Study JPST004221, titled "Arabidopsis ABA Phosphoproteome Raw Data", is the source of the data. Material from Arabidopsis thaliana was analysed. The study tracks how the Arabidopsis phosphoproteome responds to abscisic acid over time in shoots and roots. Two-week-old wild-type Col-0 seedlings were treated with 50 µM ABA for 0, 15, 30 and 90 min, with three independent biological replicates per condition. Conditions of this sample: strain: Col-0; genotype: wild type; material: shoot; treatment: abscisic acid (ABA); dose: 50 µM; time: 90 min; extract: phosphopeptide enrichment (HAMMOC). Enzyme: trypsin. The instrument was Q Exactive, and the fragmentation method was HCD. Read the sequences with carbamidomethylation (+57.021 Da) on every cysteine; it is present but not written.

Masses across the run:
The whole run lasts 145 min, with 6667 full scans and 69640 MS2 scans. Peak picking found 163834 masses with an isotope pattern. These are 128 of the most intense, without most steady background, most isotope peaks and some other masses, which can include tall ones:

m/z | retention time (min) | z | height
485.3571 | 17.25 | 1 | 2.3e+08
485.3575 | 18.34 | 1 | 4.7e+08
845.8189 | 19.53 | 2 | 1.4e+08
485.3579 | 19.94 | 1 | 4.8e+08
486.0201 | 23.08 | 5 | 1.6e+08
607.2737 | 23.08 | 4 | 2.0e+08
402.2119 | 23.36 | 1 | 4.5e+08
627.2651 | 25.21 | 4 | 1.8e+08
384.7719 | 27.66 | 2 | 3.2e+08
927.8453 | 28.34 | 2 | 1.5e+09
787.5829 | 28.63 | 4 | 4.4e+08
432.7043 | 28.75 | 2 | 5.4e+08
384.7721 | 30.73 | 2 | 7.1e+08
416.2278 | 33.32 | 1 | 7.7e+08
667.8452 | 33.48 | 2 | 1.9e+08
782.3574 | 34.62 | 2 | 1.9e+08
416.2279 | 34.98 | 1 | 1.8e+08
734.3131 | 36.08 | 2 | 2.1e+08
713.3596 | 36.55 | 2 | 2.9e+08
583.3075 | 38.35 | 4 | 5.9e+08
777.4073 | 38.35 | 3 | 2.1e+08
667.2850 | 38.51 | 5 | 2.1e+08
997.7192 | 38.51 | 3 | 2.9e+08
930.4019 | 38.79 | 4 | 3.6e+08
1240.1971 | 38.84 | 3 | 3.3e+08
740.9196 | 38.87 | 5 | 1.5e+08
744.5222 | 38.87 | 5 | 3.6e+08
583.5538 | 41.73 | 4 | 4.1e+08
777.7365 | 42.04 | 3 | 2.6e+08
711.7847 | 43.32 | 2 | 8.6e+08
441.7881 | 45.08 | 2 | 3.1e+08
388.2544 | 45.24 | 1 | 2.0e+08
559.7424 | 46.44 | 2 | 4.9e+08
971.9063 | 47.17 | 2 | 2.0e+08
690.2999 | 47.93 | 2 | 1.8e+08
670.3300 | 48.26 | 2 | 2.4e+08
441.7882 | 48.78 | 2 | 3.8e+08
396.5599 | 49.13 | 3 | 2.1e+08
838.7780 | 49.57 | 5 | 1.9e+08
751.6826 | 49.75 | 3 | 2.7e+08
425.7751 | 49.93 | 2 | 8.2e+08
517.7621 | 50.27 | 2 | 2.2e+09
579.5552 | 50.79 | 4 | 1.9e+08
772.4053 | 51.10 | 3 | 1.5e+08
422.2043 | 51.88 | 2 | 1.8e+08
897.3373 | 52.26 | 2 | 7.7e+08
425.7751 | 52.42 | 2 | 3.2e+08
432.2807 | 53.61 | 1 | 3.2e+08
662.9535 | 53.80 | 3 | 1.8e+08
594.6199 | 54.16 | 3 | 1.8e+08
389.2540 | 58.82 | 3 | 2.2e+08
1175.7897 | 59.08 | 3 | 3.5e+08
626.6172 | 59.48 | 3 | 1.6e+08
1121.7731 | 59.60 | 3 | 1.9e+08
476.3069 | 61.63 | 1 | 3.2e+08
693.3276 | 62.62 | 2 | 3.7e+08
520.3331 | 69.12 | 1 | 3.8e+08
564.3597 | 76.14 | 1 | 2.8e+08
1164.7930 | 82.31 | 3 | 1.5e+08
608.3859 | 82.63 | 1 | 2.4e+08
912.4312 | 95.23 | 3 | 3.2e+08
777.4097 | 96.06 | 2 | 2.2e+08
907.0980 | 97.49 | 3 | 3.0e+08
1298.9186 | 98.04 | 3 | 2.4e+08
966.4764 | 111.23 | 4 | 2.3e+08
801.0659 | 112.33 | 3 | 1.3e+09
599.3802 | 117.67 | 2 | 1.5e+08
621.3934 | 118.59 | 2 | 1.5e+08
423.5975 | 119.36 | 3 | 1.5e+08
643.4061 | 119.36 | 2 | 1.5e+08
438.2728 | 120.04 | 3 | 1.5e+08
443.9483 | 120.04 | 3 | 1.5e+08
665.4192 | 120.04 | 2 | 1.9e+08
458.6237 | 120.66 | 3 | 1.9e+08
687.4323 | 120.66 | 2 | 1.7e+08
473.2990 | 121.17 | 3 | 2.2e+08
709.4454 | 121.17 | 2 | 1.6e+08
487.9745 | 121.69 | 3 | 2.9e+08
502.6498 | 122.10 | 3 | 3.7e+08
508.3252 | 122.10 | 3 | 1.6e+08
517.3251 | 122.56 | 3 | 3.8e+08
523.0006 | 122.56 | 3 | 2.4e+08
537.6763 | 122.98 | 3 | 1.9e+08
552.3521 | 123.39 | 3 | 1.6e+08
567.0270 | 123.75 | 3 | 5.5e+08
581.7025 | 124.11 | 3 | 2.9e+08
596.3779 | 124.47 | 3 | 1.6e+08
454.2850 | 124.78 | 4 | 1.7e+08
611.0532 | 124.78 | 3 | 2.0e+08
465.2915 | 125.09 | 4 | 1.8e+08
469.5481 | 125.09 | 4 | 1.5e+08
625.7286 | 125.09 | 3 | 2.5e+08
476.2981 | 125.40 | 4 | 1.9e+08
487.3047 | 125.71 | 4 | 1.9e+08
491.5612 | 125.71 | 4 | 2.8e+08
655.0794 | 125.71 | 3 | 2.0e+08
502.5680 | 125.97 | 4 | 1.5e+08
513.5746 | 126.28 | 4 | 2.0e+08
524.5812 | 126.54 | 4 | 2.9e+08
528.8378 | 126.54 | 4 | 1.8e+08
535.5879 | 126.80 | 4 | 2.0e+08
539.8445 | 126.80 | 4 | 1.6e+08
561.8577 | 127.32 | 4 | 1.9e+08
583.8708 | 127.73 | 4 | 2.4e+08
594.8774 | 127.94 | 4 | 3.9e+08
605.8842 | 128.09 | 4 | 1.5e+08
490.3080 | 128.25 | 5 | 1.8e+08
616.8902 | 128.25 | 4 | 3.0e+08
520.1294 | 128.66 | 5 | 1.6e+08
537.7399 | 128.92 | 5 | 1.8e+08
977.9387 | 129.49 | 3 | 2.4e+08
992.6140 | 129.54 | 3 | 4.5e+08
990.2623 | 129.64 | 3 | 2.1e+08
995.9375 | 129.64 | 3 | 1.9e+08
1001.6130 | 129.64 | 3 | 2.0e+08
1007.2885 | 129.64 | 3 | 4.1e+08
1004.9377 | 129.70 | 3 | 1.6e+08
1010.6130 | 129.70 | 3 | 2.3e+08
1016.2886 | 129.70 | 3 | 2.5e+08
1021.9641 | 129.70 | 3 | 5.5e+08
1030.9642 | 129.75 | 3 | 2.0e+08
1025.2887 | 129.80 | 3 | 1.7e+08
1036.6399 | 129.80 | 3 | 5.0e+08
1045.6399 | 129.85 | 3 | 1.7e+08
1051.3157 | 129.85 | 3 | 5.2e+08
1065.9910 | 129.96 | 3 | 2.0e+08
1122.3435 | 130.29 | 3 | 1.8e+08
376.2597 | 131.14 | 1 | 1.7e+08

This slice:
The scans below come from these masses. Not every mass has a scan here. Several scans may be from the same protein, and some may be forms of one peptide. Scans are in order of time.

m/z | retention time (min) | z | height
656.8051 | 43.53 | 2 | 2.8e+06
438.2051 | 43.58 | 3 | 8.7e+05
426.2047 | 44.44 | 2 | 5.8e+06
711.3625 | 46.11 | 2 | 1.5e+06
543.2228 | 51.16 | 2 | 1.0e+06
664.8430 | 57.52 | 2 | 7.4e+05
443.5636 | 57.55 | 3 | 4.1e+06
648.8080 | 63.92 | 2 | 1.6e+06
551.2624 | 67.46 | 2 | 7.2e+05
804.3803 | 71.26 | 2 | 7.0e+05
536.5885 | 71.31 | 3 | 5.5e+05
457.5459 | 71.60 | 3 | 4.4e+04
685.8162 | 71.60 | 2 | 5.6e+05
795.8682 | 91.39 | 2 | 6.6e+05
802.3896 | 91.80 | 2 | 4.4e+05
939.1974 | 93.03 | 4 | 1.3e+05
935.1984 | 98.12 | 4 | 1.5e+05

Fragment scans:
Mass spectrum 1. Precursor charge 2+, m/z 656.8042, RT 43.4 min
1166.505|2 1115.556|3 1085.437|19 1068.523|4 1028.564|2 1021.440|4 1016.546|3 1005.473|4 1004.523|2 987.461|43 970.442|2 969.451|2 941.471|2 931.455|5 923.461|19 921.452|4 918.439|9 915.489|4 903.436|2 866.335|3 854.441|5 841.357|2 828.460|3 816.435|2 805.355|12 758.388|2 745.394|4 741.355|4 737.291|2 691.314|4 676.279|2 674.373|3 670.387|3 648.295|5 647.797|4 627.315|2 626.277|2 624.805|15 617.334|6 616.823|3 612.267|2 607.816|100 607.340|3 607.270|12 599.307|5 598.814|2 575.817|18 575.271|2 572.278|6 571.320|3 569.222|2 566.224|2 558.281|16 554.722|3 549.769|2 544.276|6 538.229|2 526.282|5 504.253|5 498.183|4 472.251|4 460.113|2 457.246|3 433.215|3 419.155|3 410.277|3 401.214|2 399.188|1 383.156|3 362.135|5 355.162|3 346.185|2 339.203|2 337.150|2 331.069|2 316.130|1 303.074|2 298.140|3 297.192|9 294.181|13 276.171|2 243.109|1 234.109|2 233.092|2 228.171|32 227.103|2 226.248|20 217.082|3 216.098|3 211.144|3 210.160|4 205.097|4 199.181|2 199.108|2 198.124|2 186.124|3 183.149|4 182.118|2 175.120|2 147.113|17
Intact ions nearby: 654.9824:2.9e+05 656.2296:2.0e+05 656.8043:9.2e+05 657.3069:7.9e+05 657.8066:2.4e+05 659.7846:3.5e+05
Hits:
1. VKS(ph)INM(ox)SYFK (0.99)
Matched peaks:
147.113 → y1+
210.160 → b2-H2O+
211.144 → b2-NH3+
228.171 → b2+
276.171 → y2-H2O+
294.181 → y2+
297.192 → b3-H3PO4+
337.150 → y5-H2O++
410.277 → b4-H3PO4+
457.246 → y3+
544.276 → y4+
558.281 → y9-H3PO4++
575.271 → y9-CH4SO++
607.270 → y9++
607.816 → precursor-H3PO4++
624.805 → precursor-CH4SO++
627.315 → y5-CH4SO+
647.797 → precursor-H2O++
648.295 → precursor-NH3++
691.314 → y5+
741.355 → y6-CH4SO+
758.388 → b7-H3PO4+
805.355 → y6+
854.441 → y7-CH4SO+
918.439 → y7+
921.452 → b8-H3PO4+
987.461 → y8-H3PO4+
1021.440 → y8-CH4SO+
1068.523 → b9-H3PO4+
1085.437 → y8+
1115.556 → y9-H3PO4+
1166.505 → b9+

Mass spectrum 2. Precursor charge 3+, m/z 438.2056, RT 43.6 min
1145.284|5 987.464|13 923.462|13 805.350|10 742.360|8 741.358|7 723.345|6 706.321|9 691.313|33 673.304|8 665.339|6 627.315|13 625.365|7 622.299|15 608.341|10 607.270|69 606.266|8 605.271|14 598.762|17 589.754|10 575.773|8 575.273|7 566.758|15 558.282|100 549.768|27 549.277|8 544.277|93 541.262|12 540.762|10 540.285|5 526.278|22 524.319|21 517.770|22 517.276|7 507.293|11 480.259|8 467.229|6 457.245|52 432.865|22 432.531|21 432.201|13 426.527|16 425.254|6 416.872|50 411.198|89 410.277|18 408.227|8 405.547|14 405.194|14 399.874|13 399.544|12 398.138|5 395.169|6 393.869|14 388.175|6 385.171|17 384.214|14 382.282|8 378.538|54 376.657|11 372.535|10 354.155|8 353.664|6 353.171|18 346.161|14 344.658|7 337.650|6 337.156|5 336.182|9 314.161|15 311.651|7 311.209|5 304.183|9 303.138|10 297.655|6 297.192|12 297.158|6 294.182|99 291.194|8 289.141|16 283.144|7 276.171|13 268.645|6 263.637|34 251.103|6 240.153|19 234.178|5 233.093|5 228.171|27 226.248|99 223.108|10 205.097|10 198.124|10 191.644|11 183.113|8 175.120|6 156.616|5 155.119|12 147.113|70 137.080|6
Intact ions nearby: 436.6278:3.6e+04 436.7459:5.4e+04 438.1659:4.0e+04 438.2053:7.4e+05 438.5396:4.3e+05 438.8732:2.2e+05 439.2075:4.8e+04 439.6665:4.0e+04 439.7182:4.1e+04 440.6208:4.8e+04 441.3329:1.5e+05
The same neutral mass as scan 1, at another charge and at about the same time. Shared peaks include scan 1's b2+, y1+, y2+, y3+, y4+, y5+, y6+ and y9++.
Hits:
1. VKS(ph)INM(ox)SYFK (0.99)
Matched peaks:
147.113 → y1+
223.108 → internal-SY-CO
228.171 → b2+
233.093 → internal-SY-H2O
251.103 → internal-SY
263.637 → y4-H2O++
276.171 → y2-H2O+
294.182 → y2+
297.192 → b3-H3PO4+
303.138 → b5-NH3++
311.651 → b5++
314.161 → y5-CH4SO++
336.182 → b6-H3PO4++
337.156 → y5-H2O++
337.650 → y5-NH3++
346.161 → y5++
376.657 → b6-NH3++
385.171 → b6++
395.169 → b3+
398.138 → internal-M(ox)SY
405.547 → precursor-H3PO4+++
410.277 → b4-H3PO4+
416.872 → precursor-CH4SO+++
432.201 → precursor-H2O+++
432.531 → precursor-NH3+++
432.865 → precursor-NH3+++ M+1
457.245 → y3+
524.319 → b5-H3PO4+
544.277 → y4+
558.282 → y9-H3PO4++
575.273 → y9-CH4SO++
575.773 → y9-CH4SO++ M+1
598.762 → y9-NH3++
605.271 → b5-NH3+
607.270 → y9++
622.299 → b5+
627.315 → y5-CH4SO+
673.304 → y5-H2O+
691.313 → y5+
741.358 → y6-CH4SO+
805.350 → y6+
987.464 → y8-H3PO4+

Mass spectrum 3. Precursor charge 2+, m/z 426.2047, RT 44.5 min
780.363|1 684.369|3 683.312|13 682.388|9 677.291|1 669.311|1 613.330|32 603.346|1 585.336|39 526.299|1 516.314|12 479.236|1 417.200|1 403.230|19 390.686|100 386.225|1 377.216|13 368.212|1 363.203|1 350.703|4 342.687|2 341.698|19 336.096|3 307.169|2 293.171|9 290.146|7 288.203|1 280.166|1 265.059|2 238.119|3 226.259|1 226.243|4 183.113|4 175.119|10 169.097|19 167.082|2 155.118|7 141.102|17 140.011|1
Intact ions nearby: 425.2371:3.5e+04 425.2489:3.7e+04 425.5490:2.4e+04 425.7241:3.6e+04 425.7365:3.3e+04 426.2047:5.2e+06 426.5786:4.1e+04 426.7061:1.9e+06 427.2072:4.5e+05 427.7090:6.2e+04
Hits:
1. APS(ph)IIDR (0.50)
2. APS(ph)LLDR (0.50)
Matched peaks (top candidate):
141.102 → a2+
169.097 → b2+
175.119 → y1+
238.119 → b3-H3PO4+
265.059 → internal-PS(ph)
290.146 → y2+
293.171 → y5-H3PO4++
336.096 → b3+
341.698 → y6-H3PO4++
377.216 → precursor-H3PO4++
390.686 → y6++
403.230 → y3+
417.200 → precursor-H2O++
516.314 → y4+
585.336 → y5-H3PO4+
677.291 → b6+
682.388 → y6-H3PO4+
683.312 → y5+
780.363 → y6+

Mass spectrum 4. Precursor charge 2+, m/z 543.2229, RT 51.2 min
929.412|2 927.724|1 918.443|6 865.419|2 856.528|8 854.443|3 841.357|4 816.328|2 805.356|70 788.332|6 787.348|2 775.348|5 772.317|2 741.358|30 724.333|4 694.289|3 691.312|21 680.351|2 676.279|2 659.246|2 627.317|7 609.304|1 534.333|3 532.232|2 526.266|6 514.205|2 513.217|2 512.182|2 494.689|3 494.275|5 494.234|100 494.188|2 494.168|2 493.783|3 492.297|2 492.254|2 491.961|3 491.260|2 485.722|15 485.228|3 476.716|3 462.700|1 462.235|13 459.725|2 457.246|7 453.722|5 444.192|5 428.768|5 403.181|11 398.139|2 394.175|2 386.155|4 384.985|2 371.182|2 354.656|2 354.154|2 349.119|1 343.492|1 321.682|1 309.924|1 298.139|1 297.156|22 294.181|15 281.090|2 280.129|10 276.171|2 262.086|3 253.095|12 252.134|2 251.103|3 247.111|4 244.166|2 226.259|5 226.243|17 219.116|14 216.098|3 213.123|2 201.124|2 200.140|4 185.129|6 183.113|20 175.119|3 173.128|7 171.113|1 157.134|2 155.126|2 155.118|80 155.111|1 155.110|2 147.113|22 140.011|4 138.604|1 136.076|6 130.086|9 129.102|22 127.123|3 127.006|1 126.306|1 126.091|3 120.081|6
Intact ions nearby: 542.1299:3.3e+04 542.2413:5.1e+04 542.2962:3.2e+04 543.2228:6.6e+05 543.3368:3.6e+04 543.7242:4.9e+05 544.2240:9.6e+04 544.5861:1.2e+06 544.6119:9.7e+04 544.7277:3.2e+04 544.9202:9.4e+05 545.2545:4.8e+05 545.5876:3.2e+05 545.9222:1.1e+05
Compared with scan 1, the neutral mass is about 227.16 Da lighter. The peaks in common include scan 1's y1+, y2+, y3+, y5+, y6+ and y7+.
Hits:
1. S(ph)INM(ox)SYFK (0.99)
Matched peaks:
120.081 → imm(F)
129.102 → y1-H2O+
130.086 → y1-NH3+
136.076 → imm(Y)
140.011 → a1+
147.113 → y1+
183.113 → b2-H3PO4+
251.103 → internal-SY
253.095 → a2+
262.086 → internal-NM(ox)
276.171 → y2-H2O+
281.090 → b2+
294.181 → y2+
297.156 → b3-H3PO4+
349.119 → internal-NM(ox)S
371.182 → y6-CH4SO++
394.175 → y6-H2O++
398.139 → internal-M(ox)SY
403.181 → y6++
444.192 → b4-H3PO4+
457.246 → y3+
459.725 → y7++
494.234 → precursor-H3PO4++
512.182 → internal-NM(ox)SY
526.266 → y4-H2O+
627.317 → y5-CH4SO+
691.312 → y5+
694.289 → b6-H3PO4+
741.358 → y6-CH4SO+
787.348 → y6-H2O+
788.332 → y6-NH3+
805.356 → y6+
841.357 → b7-H3PO4+
854.443 → y7-CH4SO+
918.443 → y7+

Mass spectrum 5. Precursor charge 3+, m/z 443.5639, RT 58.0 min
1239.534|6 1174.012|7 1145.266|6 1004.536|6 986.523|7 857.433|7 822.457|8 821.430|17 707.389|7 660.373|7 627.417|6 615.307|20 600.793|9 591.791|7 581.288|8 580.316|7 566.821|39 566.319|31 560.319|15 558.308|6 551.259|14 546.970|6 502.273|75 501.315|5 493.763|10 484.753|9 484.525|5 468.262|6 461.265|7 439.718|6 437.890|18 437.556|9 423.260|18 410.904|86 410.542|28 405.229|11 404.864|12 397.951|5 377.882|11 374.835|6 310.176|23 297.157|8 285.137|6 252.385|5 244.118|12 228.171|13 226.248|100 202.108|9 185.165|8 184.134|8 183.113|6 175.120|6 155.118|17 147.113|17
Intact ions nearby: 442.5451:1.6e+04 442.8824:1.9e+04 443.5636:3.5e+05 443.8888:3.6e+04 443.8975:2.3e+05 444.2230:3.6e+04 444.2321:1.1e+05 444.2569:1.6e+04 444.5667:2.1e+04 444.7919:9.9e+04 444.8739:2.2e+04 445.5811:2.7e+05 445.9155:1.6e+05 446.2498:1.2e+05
Hits:
1. VKS(ph)INFHLYK (0.99)
Matched peaks:
147.113 → y1+
228.171 → b2+
285.137 → internal-FH
310.176 → y2+
410.542 → y9+++
410.904 → precursor-H3PO4+++
423.260 → y3+
437.556 → precursor-H2O+++
437.890 → precursor-NH3+++
461.265 → b8-H3PO4++
502.273 → y8-H3PO4++
551.259 → y8++
560.319 → y4+
566.319 → y9-H3PO4++
566.821 → y9-H3PO4++ M+1
591.791 → b9++
615.307 → y9++
707.389 → y5+
821.430 → y6+

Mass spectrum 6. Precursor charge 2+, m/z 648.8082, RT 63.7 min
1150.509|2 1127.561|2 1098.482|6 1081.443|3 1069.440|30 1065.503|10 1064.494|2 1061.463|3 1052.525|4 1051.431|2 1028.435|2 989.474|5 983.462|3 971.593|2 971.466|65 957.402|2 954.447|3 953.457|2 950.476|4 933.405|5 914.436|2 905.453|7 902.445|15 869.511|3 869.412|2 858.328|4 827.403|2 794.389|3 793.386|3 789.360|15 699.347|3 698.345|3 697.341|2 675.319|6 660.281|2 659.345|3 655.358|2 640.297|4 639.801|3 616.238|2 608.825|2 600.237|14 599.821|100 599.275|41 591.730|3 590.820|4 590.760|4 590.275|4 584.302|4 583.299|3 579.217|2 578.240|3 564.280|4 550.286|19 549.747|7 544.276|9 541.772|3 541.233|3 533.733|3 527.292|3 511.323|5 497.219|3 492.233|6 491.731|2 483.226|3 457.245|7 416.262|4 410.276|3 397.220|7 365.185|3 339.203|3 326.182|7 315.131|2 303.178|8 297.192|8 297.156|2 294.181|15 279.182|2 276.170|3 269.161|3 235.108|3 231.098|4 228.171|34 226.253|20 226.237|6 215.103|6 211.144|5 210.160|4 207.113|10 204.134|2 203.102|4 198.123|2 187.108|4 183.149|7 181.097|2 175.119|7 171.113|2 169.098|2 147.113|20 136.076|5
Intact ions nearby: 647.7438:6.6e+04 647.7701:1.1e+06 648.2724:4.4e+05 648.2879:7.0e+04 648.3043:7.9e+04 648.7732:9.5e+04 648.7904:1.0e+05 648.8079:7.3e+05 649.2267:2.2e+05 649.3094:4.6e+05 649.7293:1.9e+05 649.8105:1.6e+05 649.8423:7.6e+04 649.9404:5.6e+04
Relative to scan 1, the neutral mass is about 15.99 Da lighter. The peaks in common include scan 1's b2+, y1+, y2+, y3+ and y4+. Shifted by that mass: scan 1's b9+ to 1150.509, y5+ to 675.319, y6+ to 789.360, y7+ to 902.445, y8+ to 1069.440.
Hits:
1. VKS(ph)INMSYFK (0.99)
Matched peaks:
136.076 → imm(Y)
147.113 → y1+
210.160 → b2-H2O+
211.144 → b2-NH3+
228.171 → b2+
276.170 → y2-H2O+
294.181 → y2+
297.192 → b3-H3PO4+
410.276 → b4-H3PO4+
457.245 → y3+
544.276 → y4+
550.286 → y9-H3PO4++
590.760 → y9-NH3++
599.275 → y9++
599.821 → precursor-H3PO4++
639.801 → precursor-H2O++
640.297 → precursor-NH3++
655.358 → b6-H3PO4+
675.319 → y5+
789.360 → y6+
902.445 → y7+
905.453 → b8-H3PO4+
971.466 → y8-H3PO4+
1051.431 → y8-H2O+
1052.525 → b9-H3PO4+
1069.440 → y8+
1150.509 → b9+

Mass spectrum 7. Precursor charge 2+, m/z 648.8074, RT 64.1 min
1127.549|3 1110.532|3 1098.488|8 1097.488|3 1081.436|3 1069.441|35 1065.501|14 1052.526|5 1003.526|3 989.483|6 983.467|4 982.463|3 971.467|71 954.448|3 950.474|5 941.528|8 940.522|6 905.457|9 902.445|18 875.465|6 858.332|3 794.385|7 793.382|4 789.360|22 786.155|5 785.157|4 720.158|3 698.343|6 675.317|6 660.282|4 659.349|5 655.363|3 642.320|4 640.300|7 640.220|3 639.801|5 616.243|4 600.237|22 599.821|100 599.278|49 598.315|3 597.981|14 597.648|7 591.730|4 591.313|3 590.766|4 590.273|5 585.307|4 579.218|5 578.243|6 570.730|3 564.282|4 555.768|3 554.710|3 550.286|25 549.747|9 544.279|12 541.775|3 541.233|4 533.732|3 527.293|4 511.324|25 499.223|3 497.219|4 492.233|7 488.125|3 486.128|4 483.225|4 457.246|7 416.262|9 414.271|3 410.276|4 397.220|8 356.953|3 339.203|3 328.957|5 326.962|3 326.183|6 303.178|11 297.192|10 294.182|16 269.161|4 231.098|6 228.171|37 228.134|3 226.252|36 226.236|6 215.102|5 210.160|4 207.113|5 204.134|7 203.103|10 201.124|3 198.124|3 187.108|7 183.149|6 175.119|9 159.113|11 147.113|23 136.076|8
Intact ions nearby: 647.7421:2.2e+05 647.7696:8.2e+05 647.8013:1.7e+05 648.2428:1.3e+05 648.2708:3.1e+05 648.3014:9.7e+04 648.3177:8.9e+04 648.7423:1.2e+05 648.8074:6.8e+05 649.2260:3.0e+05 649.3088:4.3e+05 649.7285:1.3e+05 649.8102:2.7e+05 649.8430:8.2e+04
The same precursor as scan 6 and at about the same time. The peaks in common include scan 6's y2+, y3+, y4+, y5+, y6+, y7+, y8+ and y9++.
Hits:
1. VKS(ph)INMSYFK (0.99)
Matched peaks:
136.076 → imm(Y)
147.113 → y1+
210.160 → b2-H2O+
228.134 → internal-IN
228.171 → b2+
294.182 → y2+
297.192 → b3-H3PO4+
410.276 → b4-H3PO4+
457.246 → y3+
544.279 → y4+
550.286 → y9-H3PO4++
590.273 → y9-H2O++
599.278 → y9++
599.821 → precursor-H3PO4++
639.801 → precursor-H2O++
640.300 → precursor-NH3++
655.363 → b6-H3PO4+
675.317 → y5+
789.360 → y6+
902.445 → y7+
905.457 → b8-H3PO4+
971.467 → y8-H3PO4+
1052.526 → b9-H3PO4+
1069.441 → y8+

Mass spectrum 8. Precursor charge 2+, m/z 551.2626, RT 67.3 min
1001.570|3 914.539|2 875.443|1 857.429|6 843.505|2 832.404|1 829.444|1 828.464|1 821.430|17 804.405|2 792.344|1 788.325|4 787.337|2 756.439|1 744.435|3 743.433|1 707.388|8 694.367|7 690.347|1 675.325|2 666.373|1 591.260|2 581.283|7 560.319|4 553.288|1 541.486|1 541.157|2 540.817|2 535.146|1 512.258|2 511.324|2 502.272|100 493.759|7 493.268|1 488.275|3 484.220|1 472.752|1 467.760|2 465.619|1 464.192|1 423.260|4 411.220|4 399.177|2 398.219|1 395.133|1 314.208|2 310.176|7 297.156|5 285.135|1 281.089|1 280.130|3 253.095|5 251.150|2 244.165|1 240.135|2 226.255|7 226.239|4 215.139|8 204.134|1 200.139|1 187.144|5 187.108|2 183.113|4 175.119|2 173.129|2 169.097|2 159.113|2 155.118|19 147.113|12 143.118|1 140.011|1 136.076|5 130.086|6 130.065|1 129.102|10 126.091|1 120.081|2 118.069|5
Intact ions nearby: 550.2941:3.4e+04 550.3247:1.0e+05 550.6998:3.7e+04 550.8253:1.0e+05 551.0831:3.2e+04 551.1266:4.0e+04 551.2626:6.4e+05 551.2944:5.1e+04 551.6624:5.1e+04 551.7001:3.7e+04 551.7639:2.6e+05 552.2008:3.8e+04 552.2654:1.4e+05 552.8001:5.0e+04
Against scan 5, this peptide measures about 227.16 Da lighter. The peaks in common include scan 5's y1+, y2+, y3+, y4+, y5+ and y6+.
Hits:
1. S(ph)INFHLYK (0.99)
Matched peaks:
120.081 → imm(F)
129.102 → y1-H2O+
130.086 → y1-NH3+
136.076 → imm(Y)
140.011 → a1+
147.113 → y1+
183.113 → b2-H3PO4+
251.150 → internal-HL
253.095 → a2+
281.089 → b2+
285.135 → internal-FH
297.156 → b3-H3PO4+
310.176 → y2+
395.133 → b3+
398.219 → internal-FHL
399.177 → internal-NFH
411.220 → y6++
423.260 → y3+
467.760 → y7++
502.272 → precursor-H3PO4++
512.258 → internal-INFH
560.319 → y4+
581.283 → b5-H3PO4+
694.367 → b6-H3PO4+
707.388 → y5+
792.344 → b6+
804.405 → y6-NH3+
821.430 → y6+
857.429 → b7-H3PO4+

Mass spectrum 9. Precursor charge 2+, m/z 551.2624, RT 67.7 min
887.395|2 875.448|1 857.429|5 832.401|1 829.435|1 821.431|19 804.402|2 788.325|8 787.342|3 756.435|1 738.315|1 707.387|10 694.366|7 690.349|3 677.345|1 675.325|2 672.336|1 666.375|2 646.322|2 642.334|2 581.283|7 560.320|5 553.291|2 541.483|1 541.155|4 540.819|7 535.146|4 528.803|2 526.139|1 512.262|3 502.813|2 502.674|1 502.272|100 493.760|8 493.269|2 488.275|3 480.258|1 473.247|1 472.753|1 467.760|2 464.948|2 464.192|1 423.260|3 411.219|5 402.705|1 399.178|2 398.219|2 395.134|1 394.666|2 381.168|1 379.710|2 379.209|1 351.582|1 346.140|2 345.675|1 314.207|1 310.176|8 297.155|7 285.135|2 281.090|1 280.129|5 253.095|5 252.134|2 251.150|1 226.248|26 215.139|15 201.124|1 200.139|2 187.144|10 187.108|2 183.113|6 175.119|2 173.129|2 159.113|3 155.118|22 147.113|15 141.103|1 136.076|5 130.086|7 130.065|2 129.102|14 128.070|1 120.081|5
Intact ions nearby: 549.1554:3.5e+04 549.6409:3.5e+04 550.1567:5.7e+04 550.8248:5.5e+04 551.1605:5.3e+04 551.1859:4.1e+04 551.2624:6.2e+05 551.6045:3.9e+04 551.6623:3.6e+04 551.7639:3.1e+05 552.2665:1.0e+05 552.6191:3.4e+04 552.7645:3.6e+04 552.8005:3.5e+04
Same precursor as scan 8 and at about the same time. Shared peaks include scan 8's y1+, y2+, y3+, y4+, y5+, y6+, y6++ and y7++.
Hits:
1. S(ph)INFHLYK (0.99)
Matched peaks:
120.081 → imm(F)
129.102 → y1-H2O+
130.086 → y1-NH3+
136.076 → imm(Y)
147.113 → y1+
183.113 → b2-H3PO4+
251.150 → internal-HL
253.095 → a2+
281.090 → b2+
285.135 → internal-FH
297.155 → b3-H3PO4+
310.176 → y2+
395.134 → b3+
398.219 → internal-FHL
399.178 → internal-NFH
402.705 → y6-NH3++
411.219 → y6++
423.260 → y3+
467.760 → y7++
502.272 → precursor-H3PO4++
512.262 → internal-INFH
560.320 → y4+
581.283 → b5-H3PO4+
694.366 → b6-H3PO4+
707.387 → y5+
804.402 → y6-NH3+
821.431 → y6+
857.429 → b7-H3PO4+

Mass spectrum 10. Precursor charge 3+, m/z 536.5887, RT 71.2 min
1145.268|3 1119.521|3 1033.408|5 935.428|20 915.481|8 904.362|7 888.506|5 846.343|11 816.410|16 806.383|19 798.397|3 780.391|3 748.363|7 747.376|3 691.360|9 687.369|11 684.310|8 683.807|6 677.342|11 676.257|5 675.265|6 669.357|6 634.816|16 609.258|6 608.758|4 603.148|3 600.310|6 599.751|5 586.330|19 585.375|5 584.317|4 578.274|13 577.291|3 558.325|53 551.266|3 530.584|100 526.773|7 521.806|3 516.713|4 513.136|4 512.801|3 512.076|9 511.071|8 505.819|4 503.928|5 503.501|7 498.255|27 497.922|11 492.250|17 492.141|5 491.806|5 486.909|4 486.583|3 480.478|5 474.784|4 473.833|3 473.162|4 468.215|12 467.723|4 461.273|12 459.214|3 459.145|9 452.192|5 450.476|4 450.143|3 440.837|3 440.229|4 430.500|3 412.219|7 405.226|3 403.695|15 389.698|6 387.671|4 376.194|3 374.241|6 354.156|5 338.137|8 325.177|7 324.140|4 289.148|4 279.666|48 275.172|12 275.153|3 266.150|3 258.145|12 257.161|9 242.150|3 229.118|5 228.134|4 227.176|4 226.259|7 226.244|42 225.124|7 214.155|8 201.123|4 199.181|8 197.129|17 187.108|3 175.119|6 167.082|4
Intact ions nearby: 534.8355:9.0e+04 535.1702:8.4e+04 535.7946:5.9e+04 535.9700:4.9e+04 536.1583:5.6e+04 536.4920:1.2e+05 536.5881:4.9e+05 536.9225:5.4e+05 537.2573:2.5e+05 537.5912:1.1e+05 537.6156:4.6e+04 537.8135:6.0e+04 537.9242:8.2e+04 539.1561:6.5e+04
Hits:
1. QLS(ph)FHVEEPSVQK (0.99)
Matched peaks:
187.108 → internal-SV
201.123 → internal-VE-CO
214.155 → a2+
225.124 → b2-NH3+
228.134 → internal-VQ
229.118 → internal-VE
242.150 → b2+
257.161 → y2-H2O+
258.145 → y2-NH3+
275.172 → y2+
279.666 → y5++
338.137 → b5-H2O++
374.241 → y3+
387.671 → b6-H2O++
412.219 → internal-PSVQ
452.192 → b7-H2O++
461.273 → y4+
503.928 → precursor-H3PO4+++
516.713 → b8-H2O++
526.773 → y9++
530.584 → precursor-H2O+++
558.325 → y5+
600.310 → y10++
608.758 → b10-H2O++
634.816 → y11-H3PO4++
669.357 → y6-H2O+
675.265 → b5-H2O+
676.257 → b5-NH3+
683.807 → y11++
684.310 → y11++ M+1
687.369 → y6+
691.360 → y12-H3PO4++
798.397 → y7-H2O+
816.410 → y7+
904.362 → b7-NH3+
915.481 → y8+
1033.408 → b8-NH3+

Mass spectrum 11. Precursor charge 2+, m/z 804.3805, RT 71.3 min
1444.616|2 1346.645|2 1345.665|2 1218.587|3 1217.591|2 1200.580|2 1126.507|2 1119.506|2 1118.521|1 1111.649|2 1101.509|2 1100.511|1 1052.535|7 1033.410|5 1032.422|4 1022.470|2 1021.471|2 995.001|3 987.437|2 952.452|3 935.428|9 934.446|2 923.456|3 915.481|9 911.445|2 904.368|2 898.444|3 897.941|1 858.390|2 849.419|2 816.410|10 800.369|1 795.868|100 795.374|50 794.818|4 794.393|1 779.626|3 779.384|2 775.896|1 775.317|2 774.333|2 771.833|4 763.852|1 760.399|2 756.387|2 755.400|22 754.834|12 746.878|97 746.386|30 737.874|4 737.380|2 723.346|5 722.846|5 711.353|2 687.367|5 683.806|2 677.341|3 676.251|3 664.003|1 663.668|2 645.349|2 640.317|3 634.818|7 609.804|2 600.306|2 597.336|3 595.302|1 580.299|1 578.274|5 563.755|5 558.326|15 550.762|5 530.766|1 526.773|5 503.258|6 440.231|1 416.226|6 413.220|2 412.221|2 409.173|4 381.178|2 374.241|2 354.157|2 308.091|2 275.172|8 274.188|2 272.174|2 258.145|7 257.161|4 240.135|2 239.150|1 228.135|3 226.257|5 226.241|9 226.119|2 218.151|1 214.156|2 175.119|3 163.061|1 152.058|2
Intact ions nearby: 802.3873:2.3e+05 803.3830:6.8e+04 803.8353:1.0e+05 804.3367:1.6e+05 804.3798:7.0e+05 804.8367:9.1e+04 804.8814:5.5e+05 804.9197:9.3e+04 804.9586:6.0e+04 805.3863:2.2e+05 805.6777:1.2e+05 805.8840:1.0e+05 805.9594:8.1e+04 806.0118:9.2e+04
Same neutral mass as scan 10, at another charge and at about the same time. Shared peaks include scan 10's y3+, y5+, y6+, y7+, y8+, y9++, y10++ and y11++.
Hits:
1. QLS(ph)FHVEEPSVQK (0.99)
Matched peaks:
214.156 → a2+
228.135 → internal-VQ
257.161 → y2-H2O+
258.145 → y2-NH3+
275.172 → y2+
374.241 → y3+
412.221 → internal-PSVQ
526.773 → y9++
558.326 → y5+
595.302 → b5-H3PO4+
600.306 → y10++
634.818 → y11-H3PO4++
676.251 → b5-NH3+
683.806 → y11++
687.367 → y6+
774.333 → b6-H2O+
775.317 → b6-NH3+
795.374 → precursor-H2O++
795.868 → precursor-NH3++
816.410 → y7+
898.444 → y8-NH3+
904.368 → b7-NH3+
915.481 → y8+
952.452 → b8-H3PO4+
1032.422 → b8-H2O+
1033.410 → b8-NH3+
1052.535 → y9+
1444.616 → b12-NH3+

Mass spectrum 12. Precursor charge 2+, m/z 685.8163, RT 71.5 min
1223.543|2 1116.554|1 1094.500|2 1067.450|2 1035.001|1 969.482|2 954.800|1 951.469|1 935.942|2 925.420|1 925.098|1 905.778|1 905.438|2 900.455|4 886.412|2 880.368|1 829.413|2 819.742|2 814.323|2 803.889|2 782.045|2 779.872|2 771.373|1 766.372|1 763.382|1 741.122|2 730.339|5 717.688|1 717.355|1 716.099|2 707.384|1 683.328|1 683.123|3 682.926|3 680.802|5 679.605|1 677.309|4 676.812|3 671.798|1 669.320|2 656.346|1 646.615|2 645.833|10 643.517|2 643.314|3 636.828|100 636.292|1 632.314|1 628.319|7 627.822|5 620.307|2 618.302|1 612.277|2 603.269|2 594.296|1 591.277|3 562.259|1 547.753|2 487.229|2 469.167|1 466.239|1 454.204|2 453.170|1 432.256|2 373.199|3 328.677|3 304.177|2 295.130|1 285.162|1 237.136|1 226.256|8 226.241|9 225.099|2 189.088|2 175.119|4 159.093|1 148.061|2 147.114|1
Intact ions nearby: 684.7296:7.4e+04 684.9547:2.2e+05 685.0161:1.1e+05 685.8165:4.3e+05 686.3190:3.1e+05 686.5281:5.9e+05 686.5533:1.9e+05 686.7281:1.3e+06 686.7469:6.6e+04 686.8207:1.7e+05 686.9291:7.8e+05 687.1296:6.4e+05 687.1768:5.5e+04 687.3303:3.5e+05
Hits:
1. RFS(ph)ASYIGSFR (0.99)
Matched peaks:
175.119 → y1+
304.177 → b2+
373.199 → b3-H3PO4+
453.170 → b3-H2O+
466.239 → y4+
636.828 → precursor-H3PO4++
676.812 → precursor-H2O++
677.309 → precursor-NH3++
829.413 → y7+
900.455 → y8+
951.469 → b9-H3PO4+
969.482 → y9-H3PO4+
1067.450 → y9+
1116.554 → y10-H3PO4+

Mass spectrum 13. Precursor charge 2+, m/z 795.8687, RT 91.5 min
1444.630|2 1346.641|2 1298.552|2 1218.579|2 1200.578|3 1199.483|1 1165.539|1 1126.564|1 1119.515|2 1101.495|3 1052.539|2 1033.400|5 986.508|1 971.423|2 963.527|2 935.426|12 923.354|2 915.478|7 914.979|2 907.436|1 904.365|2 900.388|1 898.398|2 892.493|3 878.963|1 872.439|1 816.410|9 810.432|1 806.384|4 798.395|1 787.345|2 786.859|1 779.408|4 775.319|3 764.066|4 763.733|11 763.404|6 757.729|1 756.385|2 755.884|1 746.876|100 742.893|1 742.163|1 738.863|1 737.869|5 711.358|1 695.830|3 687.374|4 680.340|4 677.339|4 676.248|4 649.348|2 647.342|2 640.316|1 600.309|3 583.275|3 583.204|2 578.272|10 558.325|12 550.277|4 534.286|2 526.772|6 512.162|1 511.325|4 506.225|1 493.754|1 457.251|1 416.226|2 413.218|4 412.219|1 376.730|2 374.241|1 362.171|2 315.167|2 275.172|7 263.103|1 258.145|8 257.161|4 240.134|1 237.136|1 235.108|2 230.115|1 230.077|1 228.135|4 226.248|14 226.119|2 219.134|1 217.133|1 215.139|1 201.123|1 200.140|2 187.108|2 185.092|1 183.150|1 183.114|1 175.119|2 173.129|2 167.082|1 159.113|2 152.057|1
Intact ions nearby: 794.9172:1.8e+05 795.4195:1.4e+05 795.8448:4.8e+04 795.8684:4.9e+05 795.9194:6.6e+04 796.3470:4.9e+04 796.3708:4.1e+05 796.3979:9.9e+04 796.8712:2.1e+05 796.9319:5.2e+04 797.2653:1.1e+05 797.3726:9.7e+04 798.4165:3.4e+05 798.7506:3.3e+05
Against scan 10, the neutral mass is about 17.02 Da lighter. Shared peaks include scan 10's y2+, y3+, y5+, y6+, y7+, y8+, y9++ and y10++.
Hits:
1. (pyro)-QLS(ph)FHVEEPSVQK (0.99)
Matched peaks:
159.113 → internal-SV-CO
167.082 → internal-PS-H2O
185.092 → internal-PS
187.108 → internal-SV
200.140 → internal-VQ-CO
228.135 → internal-VQ
237.136 → internal-HV
257.161 → y2-H2O+
258.145 → y2-NH3+
275.172 → y2+
315.167 → internal-SVQ
374.241 → y3+
412.219 → internal-PSVQ
526.772 → y9++
558.325 → y5+
578.272 → b5-H3PO4+
600.309 → y10++
676.248 → b5+
677.339 → b6-H3PO4+
687.374 → y6+
746.876 → precursor-H3PO4++
775.319 → b6+
786.859 → precursor-H2O++
787.345 → precursor-NH3++
798.395 → y7-H2O+
806.384 → b7-H3PO4+
816.410 → y7+
904.365 → b7+
915.478 → y8+
935.426 → b8-H3PO4+
1033.400 → b8+
1052.539 → y9+
1119.515 → b10-H3PO4+
1199.483 → b10-H2O+
1218.579 → b11-H3PO4+
1298.552 → b11-H2O+
1346.641 → b12-H3PO4+

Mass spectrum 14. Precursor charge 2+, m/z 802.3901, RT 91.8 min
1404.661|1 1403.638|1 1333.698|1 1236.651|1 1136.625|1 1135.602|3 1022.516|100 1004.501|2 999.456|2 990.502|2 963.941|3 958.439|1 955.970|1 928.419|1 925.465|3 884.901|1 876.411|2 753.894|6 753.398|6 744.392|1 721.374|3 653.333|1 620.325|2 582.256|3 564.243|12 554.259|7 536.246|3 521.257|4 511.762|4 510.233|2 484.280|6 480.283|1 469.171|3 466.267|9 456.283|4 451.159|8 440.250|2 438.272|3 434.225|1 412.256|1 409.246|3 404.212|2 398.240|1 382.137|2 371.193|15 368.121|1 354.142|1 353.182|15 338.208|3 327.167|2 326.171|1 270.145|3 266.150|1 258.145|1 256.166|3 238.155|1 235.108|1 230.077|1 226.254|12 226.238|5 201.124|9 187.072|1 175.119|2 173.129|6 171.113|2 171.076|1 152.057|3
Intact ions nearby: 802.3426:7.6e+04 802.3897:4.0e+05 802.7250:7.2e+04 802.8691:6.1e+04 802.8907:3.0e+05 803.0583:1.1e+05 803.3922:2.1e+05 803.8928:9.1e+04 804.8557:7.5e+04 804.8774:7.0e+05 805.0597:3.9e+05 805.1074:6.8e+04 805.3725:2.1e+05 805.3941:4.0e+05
Hits:
1. SIS(ph)TIPGFTVSSAEK (0.90)
Matched peaks:
173.129 → a2+
201.124 → b2+
258.145 → y2-H2O+
270.145 → b3-H3PO4+
368.121 → b3+
371.193 → b4-H3PO4+
382.137 → internal-IS(ph)T
434.225 → y4+
451.159 → b4-H2O+
469.171 → b4+
484.280 → b5-H3PO4+
511.762 → y10++
521.257 → y5+
554.259 → a5+
564.243 → b5-H2O+
582.256 → b5+
620.325 → y6+
653.333 → y13-H3PO4++
721.374 → y7+
753.398 → precursor-H3PO4++
753.894 → precursor-H3PO4++ M+1
925.465 → y9+
1004.501 → y10-H2O+
1022.516 → y10+
1135.602 → y11+
1236.651 → y12+
1403.638 → y13+

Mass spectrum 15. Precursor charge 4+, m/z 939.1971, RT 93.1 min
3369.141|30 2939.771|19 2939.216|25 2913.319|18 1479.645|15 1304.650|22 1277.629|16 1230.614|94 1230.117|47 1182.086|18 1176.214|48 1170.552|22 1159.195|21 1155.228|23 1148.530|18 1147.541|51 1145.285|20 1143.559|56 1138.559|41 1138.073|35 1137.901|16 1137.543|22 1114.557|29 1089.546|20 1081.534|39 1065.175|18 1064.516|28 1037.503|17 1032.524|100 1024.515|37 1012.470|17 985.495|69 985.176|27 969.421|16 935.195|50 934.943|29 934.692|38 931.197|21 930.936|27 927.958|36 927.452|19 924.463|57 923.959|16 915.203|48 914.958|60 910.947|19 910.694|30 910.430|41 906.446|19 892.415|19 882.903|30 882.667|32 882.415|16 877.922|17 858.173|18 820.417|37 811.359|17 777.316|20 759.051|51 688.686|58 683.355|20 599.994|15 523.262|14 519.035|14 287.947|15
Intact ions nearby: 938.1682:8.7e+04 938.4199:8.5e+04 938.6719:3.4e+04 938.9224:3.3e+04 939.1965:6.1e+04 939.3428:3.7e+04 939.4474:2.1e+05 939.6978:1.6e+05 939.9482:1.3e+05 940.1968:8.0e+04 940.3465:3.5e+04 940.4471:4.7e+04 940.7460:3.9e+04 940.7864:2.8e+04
Hits:
1. NLSTM(ox)S(ph)APLHFPSPNPLM(ox)NNIAQNKPNNNPNVR (0.45)
2. NLS(ph)TM(ox)SAPLHFPSPNPLM(ox)NNIAQNKPNNNPNVR (0.25)
3. NLST(ph)M(ox)SAPLHFPSPNPLM(ox)NNIAQNKPNNNPNVR (0.15)
Matched peaks (top candidate):
683.355 → y12++
688.686 → y18+++
759.051 → y20+++
820.417 → y22+++
882.415 → y31++++
882.667 → y31++++ M+1
924.463 → y8+
927.452 → y16++
927.958 → y16++ M+1
934.692 → precursor-H2O++++
934.943 → precursor-NH3++++
935.195 → precursor-NH3++++ M+1
985.176 → y26+++
1032.524 → y18++
1064.516 → y28+++
1089.546 → y19++
1138.073 → y20++
1176.214 → y31+++
1230.117 → y22++
1230.614 → y22++ M+1
1277.629 → y11-NH3+
1479.645 → b13+

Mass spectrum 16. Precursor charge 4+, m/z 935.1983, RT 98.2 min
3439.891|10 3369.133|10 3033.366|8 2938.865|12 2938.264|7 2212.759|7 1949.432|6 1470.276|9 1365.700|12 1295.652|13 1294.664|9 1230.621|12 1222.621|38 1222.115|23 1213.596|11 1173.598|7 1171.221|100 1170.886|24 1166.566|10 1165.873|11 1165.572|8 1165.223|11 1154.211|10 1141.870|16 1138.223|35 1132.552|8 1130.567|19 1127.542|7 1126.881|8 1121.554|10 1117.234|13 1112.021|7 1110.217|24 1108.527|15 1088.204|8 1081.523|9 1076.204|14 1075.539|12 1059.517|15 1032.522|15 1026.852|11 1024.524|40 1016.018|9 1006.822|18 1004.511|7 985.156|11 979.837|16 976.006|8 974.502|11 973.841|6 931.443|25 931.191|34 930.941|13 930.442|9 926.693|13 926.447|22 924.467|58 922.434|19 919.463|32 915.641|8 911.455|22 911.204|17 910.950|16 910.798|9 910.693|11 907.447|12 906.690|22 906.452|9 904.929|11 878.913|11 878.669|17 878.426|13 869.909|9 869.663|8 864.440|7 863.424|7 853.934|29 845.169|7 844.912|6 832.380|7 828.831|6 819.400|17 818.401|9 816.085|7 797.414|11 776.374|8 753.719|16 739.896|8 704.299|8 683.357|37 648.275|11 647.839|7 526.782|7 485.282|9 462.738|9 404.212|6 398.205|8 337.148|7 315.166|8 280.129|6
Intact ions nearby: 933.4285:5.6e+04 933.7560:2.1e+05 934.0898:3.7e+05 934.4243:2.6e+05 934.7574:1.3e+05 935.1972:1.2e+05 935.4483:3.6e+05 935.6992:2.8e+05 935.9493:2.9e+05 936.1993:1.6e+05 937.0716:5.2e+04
Hits:
1. NLSTM(ox)S(ph)APLHFPSPNPLMNNIAQNKPNNNPNVR (0.70)
2. NLST(ph)M(ox)SAPLHFPSPNPLMNNIAQNKPNNNPNVR (0.20)
3. NLS(ph)TM(ox)SAPLHFPSPNPLMNNIAQNKPNNNPNVR (0.05)
Matched peaks (top candidate):
315.166 → b3+
398.205 → b4-H2O+
462.738 → y8++
485.282 → y4+
526.782 → y9++
647.839 → y11++
648.275 → b11++
683.357 → y12++
739.896 → y13++
753.719 → y20+++
853.934 → y15++
906.690 → y32++++
907.447 → y8-NH3+
910.693 → precursor-H3PO4++++
910.950 → y16-NH3++
911.455 → y16-NH3++ M+1
919.463 → y16++
924.467 → y8+
930.941 → precursor-NH3++++
931.191 → precursor-NH3++++ M+1
931.443 → precursor-NH3++++ M+2
976.006 → y17++
979.837 → y26+++
1016.018 → y18-NH3++
1024.524 → y18++
1081.523 → b20-H3PO4++
1121.554 → y20-NH3++
1141.870 → y30+++
1170.886 → y31+++
1173.598 → y21++
1213.596 → y22-NH3++
1222.115 → y22++
1222.621 → y22++ M+1
1294.664 → y11+
1295.652 → y23++
1365.700 → y12+

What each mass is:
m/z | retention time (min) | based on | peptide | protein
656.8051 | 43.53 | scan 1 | VKS(ph)INM(ox)SYFK | A70
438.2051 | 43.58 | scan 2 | VKS(ph)INM(ox)SYFK | A70
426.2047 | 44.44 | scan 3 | APS(ph)IIDR (I or L uncertain) | A70
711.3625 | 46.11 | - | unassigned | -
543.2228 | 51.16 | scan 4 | S(ph)INM(ox)SYFK | A70
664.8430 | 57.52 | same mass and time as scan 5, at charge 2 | VKS(ph)INFHLYK | A70
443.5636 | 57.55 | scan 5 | VKS(ph)INFHLYK | A70
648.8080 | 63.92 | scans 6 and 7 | VKS(ph)INMSYFK | A70
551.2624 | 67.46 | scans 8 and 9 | S(ph)INFHLYK | A70
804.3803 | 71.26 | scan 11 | QLS(ph)FHVEEPSVQK | FAB1A
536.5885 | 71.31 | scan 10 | QLS(ph)FHVEEPSVQK | FAB1A
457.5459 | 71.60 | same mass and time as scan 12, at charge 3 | RFS(ph)ASYIGSFR | Mental retardation GTPase activating protein (B3H6N4)
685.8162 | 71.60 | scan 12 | RFS(ph)ASYIGSFR | Mental retardation GTPase activating protein (B3H6N4)
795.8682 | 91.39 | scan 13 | (pyro)-QLS(ph)FHVEEPSVQK | FAB1A
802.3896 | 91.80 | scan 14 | SIS(ph)TIPGFTVSSAEK | FAB1A
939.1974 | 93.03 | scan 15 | NLSTM(ox)S(ph)APLHFPSPNPLM(ox)NNIAQNKPNNNPNVR (site uncertain) | Mental retardation GTPase activating protein (B3H6N4)
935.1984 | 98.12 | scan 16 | NLSTM(ox)S(ph)APLHFPSPNPLMNNIAQNKPNNNPNVR (site uncertain) | Mental retardation GTPase activating protein (B3H6N4)

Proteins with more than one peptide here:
- Scans 1, 2, 3, 4, 5, 6, 7, 8 and 9: 5 peptides of Pathogen-associated molecular patterns-induced protein A70 (A70, F4K956). These scans cover residues 59-75 and 118-127 of its 379 residues.
- Scans 10, 11, 13 and 14: 2 peptides of 1-phosphatidylinositol-3-phosphate 5-kinase FAB1A (FAB1A, Q0WUR5). These scans cover residues 672-686 and 760-772 of its 1757 residues.
- Scans 12, 15 and 16: 2 peptides of Mental retardation GTPase activating protein (At5g16030, B3H6N4). These scans cover residues 31-41 and 141-173 of its 347 residues.